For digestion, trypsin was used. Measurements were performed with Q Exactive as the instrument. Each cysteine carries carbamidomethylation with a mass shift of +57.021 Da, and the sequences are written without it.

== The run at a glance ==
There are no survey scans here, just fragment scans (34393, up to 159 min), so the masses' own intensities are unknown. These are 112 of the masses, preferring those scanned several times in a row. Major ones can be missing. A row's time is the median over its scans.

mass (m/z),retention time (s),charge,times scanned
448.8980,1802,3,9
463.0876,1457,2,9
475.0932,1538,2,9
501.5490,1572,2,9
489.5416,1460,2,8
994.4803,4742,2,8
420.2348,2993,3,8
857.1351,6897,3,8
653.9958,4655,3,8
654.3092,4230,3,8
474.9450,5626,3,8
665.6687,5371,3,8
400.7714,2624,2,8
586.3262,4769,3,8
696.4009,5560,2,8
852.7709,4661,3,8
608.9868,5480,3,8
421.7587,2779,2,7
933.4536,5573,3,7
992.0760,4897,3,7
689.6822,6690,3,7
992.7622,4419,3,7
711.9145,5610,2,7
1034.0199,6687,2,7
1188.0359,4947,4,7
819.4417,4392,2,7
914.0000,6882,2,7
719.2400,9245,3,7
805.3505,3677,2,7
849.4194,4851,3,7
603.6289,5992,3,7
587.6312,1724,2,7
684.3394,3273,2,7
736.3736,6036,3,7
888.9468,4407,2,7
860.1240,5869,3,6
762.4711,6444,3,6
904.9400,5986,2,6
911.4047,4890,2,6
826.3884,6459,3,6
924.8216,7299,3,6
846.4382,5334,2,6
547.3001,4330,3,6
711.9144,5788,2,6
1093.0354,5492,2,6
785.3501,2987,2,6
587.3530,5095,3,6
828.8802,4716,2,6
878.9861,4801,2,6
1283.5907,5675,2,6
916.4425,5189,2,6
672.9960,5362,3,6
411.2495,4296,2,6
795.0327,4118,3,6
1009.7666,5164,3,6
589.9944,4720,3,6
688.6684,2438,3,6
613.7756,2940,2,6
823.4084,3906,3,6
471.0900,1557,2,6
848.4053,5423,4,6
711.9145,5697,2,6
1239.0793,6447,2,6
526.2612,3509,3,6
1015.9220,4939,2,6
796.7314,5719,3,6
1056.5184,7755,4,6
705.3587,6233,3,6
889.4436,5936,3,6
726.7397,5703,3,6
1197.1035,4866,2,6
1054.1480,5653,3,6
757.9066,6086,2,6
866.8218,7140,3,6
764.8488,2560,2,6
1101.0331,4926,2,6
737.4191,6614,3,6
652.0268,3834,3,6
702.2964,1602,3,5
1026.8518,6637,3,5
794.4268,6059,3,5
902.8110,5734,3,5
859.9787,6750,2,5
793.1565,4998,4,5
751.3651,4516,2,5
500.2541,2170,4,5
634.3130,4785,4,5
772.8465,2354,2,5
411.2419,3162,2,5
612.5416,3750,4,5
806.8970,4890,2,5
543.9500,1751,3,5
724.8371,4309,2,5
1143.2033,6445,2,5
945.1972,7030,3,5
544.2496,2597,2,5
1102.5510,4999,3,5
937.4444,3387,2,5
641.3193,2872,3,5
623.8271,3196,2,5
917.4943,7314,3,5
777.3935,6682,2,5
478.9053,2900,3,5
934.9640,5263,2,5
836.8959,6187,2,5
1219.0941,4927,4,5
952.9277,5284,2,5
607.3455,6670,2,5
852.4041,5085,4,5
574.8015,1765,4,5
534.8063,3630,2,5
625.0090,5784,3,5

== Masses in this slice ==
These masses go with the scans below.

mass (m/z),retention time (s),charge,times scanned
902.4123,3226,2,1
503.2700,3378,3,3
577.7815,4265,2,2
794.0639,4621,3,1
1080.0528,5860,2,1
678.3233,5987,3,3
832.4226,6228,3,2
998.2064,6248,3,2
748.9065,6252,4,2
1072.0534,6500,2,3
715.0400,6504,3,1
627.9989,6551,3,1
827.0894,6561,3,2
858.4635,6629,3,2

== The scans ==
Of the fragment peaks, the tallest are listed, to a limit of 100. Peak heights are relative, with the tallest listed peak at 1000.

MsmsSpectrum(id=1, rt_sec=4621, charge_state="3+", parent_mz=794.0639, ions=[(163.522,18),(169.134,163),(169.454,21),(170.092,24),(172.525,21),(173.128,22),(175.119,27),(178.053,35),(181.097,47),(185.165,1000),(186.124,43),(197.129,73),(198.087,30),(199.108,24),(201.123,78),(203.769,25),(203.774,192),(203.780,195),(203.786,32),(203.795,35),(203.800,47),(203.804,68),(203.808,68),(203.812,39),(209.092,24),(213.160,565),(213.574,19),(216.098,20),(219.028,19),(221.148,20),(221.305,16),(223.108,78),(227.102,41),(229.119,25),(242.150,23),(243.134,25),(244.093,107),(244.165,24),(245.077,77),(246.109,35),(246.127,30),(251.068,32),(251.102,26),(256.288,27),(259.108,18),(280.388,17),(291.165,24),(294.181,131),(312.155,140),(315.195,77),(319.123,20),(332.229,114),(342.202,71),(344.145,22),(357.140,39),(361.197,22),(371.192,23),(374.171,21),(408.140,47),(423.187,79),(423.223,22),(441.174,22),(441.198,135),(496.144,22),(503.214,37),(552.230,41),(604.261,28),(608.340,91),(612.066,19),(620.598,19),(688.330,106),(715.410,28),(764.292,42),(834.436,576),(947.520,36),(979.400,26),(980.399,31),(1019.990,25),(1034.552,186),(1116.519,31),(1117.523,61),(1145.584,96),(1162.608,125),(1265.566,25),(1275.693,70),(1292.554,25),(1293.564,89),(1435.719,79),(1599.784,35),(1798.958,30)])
Putative peptide: LVEPVDEYCIQSLPEFEGKK - confident
What each peak is:
internal PV-CO 169.13
internal SL-CO 173.13
a2+ 185.17
internal GK 186.12
internal PV 197.13
internal QS-H2O 198.09
internal EP-CO 199.11
internal SL 201.12
internal EP-H2O 209.09
b2+ 213.16
internal QS 216.10
internal EP 227.10
internal VE 229.12
internal IQ 242.15
internal DE 245.08
internal PVD 312.16
y3+ 332.23
b3+ 342.20
internal VDE 344.15
internal PEF 374.17
internal DEY 408.14
internal EPVD 441.20
internal PEFE 503.21
internal PVDEY 604.26
y5+ 608.34
internal PEFEGK 688.33
internal PVDEYC 764.29
y7+ 834.44
y8+ 947.52
y17++ 1019.99
y9+ 1034.55
y10-NH3+ 1145.58
y10+ 1162.61
y11+ 1275.69
y12+ 1435.72

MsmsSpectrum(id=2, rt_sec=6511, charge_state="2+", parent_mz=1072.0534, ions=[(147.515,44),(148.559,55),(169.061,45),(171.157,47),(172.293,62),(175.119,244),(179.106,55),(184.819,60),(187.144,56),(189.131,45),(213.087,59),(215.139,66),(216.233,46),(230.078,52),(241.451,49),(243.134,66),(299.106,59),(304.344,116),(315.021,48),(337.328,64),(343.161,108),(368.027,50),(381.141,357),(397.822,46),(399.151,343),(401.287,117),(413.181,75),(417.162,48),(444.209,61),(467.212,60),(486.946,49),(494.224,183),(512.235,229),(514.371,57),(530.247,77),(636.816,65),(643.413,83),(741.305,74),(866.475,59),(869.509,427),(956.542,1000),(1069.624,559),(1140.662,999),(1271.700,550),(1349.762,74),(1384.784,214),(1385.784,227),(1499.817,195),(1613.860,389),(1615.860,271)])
Putative peptide: EGETINDLMALSPEEILLR - confident
What each peak is:
b2-H2O+ 169.06
y1+ 175.12
internal TI-CO 187.14
internal TI 215.14
internal ND 230.08
internal EI 243.13
internal IND 343.16
b4-H2O+ 399.15
y3+ 401.29
b4+ 417.16
internal TIND 444.21
b5-H2O+ 512.24
y4+ 514.37
b5+ 530.25
y5+ 643.41
b7-H2O+ 741.31
y7+ 869.51
y8+ 956.54
y9+ 1069.62
y10+ 1140.66
y11+ 1271.70
y12+ 1384.78
y12+ isotope 1385.78
y13+ 1499.82
y14+ 1613.86

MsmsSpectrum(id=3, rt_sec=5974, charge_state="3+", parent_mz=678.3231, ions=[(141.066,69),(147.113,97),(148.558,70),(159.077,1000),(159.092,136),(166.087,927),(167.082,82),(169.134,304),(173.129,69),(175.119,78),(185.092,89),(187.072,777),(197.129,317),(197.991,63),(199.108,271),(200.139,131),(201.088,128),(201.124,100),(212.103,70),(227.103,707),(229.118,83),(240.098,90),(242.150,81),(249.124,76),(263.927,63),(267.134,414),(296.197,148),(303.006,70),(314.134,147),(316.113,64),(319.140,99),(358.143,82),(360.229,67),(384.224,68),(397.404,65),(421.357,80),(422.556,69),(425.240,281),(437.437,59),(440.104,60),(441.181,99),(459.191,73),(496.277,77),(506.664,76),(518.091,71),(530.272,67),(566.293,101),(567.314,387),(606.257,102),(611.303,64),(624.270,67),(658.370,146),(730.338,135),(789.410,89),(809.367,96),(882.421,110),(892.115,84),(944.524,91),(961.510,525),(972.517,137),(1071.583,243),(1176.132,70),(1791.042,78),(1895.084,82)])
Putative peptide: no reliable match

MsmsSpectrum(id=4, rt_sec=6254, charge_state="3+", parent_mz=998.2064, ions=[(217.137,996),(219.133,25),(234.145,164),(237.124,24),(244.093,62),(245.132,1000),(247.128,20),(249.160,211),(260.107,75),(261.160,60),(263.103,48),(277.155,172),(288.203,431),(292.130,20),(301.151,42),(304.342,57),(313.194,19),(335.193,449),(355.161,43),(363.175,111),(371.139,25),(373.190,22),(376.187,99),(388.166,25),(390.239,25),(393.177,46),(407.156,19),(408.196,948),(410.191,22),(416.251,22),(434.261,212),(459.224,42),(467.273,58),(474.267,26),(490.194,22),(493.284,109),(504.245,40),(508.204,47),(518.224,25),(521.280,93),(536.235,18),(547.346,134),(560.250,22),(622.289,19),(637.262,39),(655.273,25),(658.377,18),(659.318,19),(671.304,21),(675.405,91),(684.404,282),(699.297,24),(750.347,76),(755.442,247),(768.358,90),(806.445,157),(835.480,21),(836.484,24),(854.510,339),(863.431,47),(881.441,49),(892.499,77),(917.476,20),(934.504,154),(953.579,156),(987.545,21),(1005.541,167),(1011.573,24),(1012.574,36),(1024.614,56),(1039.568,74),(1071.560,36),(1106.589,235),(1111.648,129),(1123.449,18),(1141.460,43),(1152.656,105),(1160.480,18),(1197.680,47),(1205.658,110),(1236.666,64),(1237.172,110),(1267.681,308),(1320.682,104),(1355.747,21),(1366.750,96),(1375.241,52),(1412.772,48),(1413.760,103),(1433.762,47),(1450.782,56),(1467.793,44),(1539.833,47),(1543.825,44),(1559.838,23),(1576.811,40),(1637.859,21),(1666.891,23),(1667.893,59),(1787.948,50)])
Putative peptide: MIYLPVNRPISAGFLDVTAQMQLVTSK - confident
What each peak is:
a2+ 217.14
y2+ 234.15
b2+ 245.13
internal IY-CO 249.16
internal QM 260.11
internal FL 261.16
internal IY 277.16
internal TAQ 301.15
y3+ 335.19
internal MQL 373.19
internal FLD 376.19
internal QMQ 388.17
internal IYL 390.24
b3+ 408.20
y4-H2O+ 416.25
y4+ 434.26
internal PVNR 467.27
a4+ 493.28
b4+ 521.28
y5+ 547.35
y6-NH3+ 658.38
y6+ 675.41
y7+ 806.45
y8-NH3+ 917.48
y8+ 934.50
b8+ 987.55
y9+ 1005.54
y10+ 1106.59
b10+ 1197.68
y11+ 1205.66
y23++ 1236.67
y23++ isotope 1237.17
b11-NH3+ 1267.68
y12+ 1320.68
b12+ 1355.75
b13+ 1412.77
y13+ 1433.76
b14+ 1559.84
y15+ 1637.86
b16+ 1787.95
Likely also present: TYQDFLIPSSTYYGGGMSAVVAPIADIR [z=3] - y2+ 288.20, b3+ 393.18, y4+ 474.27, b4+ 508.20, b5+ 655.27, y6+ 684.40, y7+ 755.44, b6+ 768.36, y8+ 854.51, b7+ 881.44, y9+ 953.58, y10+ 1024.61, y11+ 1111.65, y15+ 1413.76, y16+ 1576.81

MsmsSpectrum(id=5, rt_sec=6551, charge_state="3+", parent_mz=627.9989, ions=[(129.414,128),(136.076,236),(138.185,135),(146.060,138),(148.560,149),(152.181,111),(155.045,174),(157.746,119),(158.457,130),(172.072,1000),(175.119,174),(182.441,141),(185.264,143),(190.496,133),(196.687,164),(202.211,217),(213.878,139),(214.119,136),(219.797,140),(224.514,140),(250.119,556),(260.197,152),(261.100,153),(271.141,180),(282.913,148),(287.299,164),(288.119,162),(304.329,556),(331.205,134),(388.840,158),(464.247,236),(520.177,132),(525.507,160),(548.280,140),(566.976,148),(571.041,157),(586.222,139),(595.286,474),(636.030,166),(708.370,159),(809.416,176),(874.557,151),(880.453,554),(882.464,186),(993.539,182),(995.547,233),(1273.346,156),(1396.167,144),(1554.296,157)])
Putative peptide: GNVFATDAIIATLMTSTR - confident
What each peak is:
b2-NH3+ 155.05
b2+ 172.07
y1+ 175.12
b3+ 271.14
internal ATD 288.12
y4+ 464.25
y5+ 595.29
y6+ 708.37
y7+ 809.42
y8+ 880.45
y9+ 993.54

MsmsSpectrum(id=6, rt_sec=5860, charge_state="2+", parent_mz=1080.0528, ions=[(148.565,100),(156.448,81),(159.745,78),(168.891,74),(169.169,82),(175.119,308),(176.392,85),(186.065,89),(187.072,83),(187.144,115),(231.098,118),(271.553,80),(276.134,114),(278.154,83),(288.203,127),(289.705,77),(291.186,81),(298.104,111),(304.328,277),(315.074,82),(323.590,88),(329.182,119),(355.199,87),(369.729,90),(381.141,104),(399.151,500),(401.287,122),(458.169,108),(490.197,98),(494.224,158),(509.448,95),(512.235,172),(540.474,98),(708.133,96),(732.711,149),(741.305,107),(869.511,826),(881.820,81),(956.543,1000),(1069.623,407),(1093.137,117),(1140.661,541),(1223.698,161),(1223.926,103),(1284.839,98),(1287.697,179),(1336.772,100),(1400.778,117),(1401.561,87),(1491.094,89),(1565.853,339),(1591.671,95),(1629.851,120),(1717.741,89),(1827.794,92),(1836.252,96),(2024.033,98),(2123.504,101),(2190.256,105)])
Compared with scan 2, the neutral mass is about 16.00 Da heavier. Recurring here: scan 2's y1+, y3+, y7+, y8+, y9+ and y10+. Moved by the same mass: that scan's y11+ to 1287.70, y12+ to 1400.78, y14+ to 1629.85.
Putative peptide: EGETINDLM(ox)ALSPEEILLR - confident
What each peak is:
y1+ 175.12
b2+ 187.07
internal ET 231.10
y2+ 288.20
b3-H2O+ 298.10
internal TIN 329.18
b4-H2O+ 399.15
y3+ 401.29
internal NDLM(ox) 490.20
b5-H2O+ 512.24
b7-H2O+ 741.31
y7+ 869.51
y8+ 956.54
y9+ 1069.62
y10+ 1140.66
y11-CH4SO+ 1223.70
y11+ 1287.70
y12+ 1400.78
y14-CH4SO+ 1565.85
y14+ 1629.85

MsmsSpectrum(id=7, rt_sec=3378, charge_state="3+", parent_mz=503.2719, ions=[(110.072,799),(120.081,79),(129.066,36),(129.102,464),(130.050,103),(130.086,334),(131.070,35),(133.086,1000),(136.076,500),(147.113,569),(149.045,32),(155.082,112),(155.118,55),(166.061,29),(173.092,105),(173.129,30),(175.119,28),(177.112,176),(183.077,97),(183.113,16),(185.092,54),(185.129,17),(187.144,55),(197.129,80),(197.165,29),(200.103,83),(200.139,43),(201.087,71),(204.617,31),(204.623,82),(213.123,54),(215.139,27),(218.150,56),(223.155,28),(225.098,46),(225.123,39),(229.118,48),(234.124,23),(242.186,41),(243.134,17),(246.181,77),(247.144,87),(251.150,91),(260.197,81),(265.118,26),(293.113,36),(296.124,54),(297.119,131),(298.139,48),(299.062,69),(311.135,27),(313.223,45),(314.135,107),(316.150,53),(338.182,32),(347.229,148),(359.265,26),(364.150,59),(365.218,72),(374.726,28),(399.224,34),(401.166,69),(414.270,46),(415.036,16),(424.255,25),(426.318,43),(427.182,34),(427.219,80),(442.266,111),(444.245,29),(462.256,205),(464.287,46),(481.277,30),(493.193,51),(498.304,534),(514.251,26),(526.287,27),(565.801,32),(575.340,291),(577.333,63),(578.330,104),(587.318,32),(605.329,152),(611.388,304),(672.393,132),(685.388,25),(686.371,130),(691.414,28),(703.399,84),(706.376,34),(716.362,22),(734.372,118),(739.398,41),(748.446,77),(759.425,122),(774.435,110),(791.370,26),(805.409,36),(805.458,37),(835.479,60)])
Putative peptide: KIAEYEAQIDSLK - confident
What each peak is:
y1-H2O+ 129.10
y1-NH3+ 130.09
immonium Y 136.08
y1+ 147.11
b4-NH3++ 213.12
b2+ 242.19
y2+ 260.20
internal IDS-H2O 298.14
b3+ 313.22
internal IDS 316.15
y3+ 347.23
internal AEY 364.15
a4+ 414.27
b4-H2O+ 424.26
b4+ 442.27
y4-H2O+ 444.25
y4+ 462.26
internal AEYE 493.19
y5+ 575.34
a5+ 577.33
b5-H2O+ 587.32
b5+ 605.33
y6-H2O+ 685.39
y6-NH3+ 686.37
y6+ 703.40
a6+ 706.38
b6-H2O+ 716.36
b6+ 734.37
y7+ 774.44
b7+ 805.41
Likely also present: RLIDLHSPSEIVK [z=3] - y2+ 246.18, y3+ 359.27, b4+ 498.30, b5+ 611.39, y6+ 672.39, b6+ 748.45, y7+ 759.43, b7+ 835.48

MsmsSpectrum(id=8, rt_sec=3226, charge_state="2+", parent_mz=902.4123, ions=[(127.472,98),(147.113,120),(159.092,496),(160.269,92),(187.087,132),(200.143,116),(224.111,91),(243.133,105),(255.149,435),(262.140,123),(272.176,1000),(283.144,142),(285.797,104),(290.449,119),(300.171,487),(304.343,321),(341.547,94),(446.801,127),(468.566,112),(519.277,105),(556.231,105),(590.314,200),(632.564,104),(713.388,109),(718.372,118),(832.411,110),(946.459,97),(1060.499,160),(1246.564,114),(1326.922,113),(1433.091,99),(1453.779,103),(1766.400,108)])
Putative peptide: WLEEADNNNGAASGLDK - confident
What each peak is:
y1+ 147.11
immonium W 159.09
internal LE 243.13
y2+ 262.14
a2+ 272.18
b2+ 300.17
y5+ 519.28
y6+ 590.31
y8+ 718.37
y9+ 832.41
y10+ 946.46
y11+ 1060.50
y13+ 1246.56

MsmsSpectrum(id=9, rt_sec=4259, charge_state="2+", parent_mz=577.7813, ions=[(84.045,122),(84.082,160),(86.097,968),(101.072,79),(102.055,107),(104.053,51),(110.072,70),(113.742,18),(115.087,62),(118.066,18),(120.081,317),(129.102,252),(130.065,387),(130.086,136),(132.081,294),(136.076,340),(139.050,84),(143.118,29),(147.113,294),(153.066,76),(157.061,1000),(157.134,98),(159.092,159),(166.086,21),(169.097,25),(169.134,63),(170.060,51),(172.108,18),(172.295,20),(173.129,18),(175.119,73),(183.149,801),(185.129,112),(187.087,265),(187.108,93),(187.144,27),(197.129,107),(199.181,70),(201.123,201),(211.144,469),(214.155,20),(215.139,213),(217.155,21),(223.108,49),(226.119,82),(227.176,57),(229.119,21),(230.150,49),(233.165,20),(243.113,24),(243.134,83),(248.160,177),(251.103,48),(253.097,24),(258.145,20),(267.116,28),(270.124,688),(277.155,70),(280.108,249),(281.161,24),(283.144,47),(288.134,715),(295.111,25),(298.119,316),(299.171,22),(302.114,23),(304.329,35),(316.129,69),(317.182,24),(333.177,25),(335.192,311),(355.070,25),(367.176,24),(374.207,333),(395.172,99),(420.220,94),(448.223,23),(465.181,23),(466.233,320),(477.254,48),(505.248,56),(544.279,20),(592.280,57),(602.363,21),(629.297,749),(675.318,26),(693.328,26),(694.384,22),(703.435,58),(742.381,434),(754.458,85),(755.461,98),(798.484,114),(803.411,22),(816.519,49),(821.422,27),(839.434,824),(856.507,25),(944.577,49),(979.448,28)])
Putative peptide: EWPLYMSTK - confident
What each peak is:
immonium E-H2O 84.05
immonium K-NH3 84.08
immonium L/I 86.10
a1+ 102.06
immonium M 104.05
y1-H2O+ 129.10
y1-NH3+ 130.09
immonium Y 136.08
y1+ 147.11
immonium W 159.09
internal PL-CO 183.15
internal PL 211.14
y2-H2O+ 230.15
y2+ 248.16
internal YM-CO 267.12
internal LY 277.16
a2+ 288.13
internal YM 295.11
b2-H2O+ 298.12
b2+ 316.13
y3-H2O+ 317.18
y3+ 335.19
internal PLY 374.21
b3-H2O+ 395.17
y7++ 420.22
y4-H2O+ 448.22
y4+ 466.23
internal PLYM 505.25
internal PLYMS 592.28
y5+ 629.30
internal PLYMST 693.33
y6+ 742.38
y7-H2O+ 821.42
y7+ 839.43

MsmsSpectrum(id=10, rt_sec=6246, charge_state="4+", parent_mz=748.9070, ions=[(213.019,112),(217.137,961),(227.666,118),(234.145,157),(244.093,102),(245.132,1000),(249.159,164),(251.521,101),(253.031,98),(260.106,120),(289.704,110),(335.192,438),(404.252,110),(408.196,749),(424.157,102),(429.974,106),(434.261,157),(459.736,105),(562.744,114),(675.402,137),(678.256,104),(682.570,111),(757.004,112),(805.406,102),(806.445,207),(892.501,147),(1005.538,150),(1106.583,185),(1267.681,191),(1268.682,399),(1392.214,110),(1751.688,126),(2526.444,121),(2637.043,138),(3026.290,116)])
The same neutral mass as scan 4, in a different charge state and at about the same time. The peaks in common include that scan's b3+, y2+, y3+, y4+, y6+, y7+, y9+ and y10+.
Putative peptide: MIYLPVNRPISAGFLDVTAQMQLVTSK - fairly confident
What each peak is:
a2+ 217.14
y2+ 234.15
b2+ 245.13
internal QM 260.11
y3+ 335.19
b3+ 408.20
y4+ 434.26
y6+ 675.40
y7+ 806.45
y9+ 1005.54
y10+ 1106.58
b11-NH3+ 1267.68

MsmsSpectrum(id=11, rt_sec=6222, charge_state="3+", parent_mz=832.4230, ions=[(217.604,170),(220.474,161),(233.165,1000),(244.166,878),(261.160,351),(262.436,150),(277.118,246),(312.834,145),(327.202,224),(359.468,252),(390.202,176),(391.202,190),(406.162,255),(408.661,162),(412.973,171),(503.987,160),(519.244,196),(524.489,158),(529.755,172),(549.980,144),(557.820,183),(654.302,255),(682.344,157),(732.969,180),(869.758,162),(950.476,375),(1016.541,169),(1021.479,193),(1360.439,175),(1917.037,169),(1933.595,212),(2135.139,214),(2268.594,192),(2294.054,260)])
Putative peptide: IFEELFPGQSHFIPYLWM(ox)PK - fairly confident
What each peak is:
a2+ 233.17
y2+ 244.17
b2+ 261.16
y3-CH4SO+ 327.20
b3+ 390.20
y3+ 391.20
internal FEE 406.16
b4+ 519.24
internal PGQSHF 654.30
y7+ 950.48

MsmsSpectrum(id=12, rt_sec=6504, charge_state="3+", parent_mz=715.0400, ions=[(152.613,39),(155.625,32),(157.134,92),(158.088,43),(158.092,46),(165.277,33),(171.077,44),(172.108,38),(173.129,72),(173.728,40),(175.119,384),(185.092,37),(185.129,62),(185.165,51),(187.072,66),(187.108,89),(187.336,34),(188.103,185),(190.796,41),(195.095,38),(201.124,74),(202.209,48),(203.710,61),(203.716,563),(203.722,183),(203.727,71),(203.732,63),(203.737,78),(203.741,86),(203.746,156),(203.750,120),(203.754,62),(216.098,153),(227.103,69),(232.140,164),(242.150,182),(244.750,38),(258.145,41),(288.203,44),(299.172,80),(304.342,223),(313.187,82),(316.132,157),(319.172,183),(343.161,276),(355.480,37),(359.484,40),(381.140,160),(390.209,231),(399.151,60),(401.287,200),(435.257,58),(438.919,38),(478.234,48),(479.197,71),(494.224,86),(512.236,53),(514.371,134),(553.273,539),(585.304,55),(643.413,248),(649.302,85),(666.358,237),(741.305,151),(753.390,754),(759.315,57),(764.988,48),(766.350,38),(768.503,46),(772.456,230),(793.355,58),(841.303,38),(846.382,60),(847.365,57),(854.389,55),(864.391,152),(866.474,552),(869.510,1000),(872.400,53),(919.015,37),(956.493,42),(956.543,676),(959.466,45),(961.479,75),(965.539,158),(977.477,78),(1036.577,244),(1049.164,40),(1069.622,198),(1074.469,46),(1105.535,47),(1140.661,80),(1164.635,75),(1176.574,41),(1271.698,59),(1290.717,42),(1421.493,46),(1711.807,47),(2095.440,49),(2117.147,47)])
Same neutral mass as scan 2, in a different charge state and at about the same time. The peaks in common include scan 2's y3+, y4+, y5+, y7+, y8+, y9+, y10+ and y11+.
Putative peptide: EGETINDLMALSPEEILLR - confident
What each peak is:
y1-NH3+ 158.09
y1+ 175.12
b2+ 187.07
y2+ 288.20
internal IND 343.16
b4-H2O+ 399.15
y3+ 401.29
y7++ 435.26
b5-H2O+ 512.24
y4+ 514.37
y5+ 643.41
b7-H2O+ 741.31
b7+ 759.32
y6+ 772.46
b8-H2O+ 854.39
y7+ 869.51
b8+ 872.40
y8+ 956.54
y9+ 1069.62
b10+ 1074.47
y10+ 1140.66
y11+ 1271.70

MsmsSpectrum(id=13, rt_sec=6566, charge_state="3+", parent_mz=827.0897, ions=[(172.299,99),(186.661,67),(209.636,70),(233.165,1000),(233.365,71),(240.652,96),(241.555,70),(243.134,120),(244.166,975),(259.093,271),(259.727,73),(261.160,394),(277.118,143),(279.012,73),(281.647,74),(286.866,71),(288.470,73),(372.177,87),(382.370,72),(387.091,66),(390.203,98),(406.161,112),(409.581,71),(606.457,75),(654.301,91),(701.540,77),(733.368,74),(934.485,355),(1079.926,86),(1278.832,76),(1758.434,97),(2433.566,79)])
Compared with scan 11, the neutral mass is about 16.00 Da lighter. Recurring here: scan 11's b2+, b3+ and y2+. Moved by the same mass: that scan's y7+ to 934.49.
Putative peptide: IFEELFPGQSHFIPYLWMPK - tentative
What each peak is:
a2+ 233.17
internal EL 243.13
y2+ 244.17
internal EE 259.09
b2+ 261.16
internal FE 277.12
internal EEL 372.18
b3+ 390.20
internal FEE 406.16
internal PGQSHF 654.30
y7+ 934.49

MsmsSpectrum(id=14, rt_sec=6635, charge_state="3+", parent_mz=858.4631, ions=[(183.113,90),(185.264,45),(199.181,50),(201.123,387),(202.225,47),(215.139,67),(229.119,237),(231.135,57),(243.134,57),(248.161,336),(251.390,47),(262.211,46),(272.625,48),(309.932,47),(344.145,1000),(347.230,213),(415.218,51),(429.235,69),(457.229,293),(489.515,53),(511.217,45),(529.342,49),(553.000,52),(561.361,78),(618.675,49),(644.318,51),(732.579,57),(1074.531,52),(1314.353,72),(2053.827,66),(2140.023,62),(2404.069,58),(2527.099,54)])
Putative peptide: IDDLLESFLGIRDPDLAETLVTK - fairly confident
What each peak is:
a2+ 201.12
internal TL 215.14
b2+ 229.12
y2-NH3+ 231.14
internal LE 243.13
y2+ 248.16
b3+ 344.15
y3+ 347.23
internal LAET 415.22
a4+ 429.24
b4+ 457.23
y5+ 561.36

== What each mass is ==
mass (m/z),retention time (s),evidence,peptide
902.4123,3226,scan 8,WLEEADNNNGAASGLDK
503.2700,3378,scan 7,KIAEYEAQIDSLK
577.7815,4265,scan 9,EWPLYMSTK
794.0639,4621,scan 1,LVEPVDEYCIQSLPEFEGKK
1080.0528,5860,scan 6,EGETINDLM(ox)ALSPEEILLR
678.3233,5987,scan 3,unassigned
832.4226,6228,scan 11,IFEELFPGQSHFIPYLWM(ox)PK
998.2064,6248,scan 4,MIYLPVNRPISAGFLDVTAQMQLVTSK
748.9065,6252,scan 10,MIYLPVNRPISAGFLDVTAQMQLVTSK
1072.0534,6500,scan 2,EGETINDLMALSPEEILLR
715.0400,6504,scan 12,EGETINDLMALSPEEILLR
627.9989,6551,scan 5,GNVFATDAIIATLMTSTR
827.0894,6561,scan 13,IFEELFPGQSHFIPYLWMPK (uncertain)
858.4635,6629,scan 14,IDDLLESFLGIRDPDLAETLVTK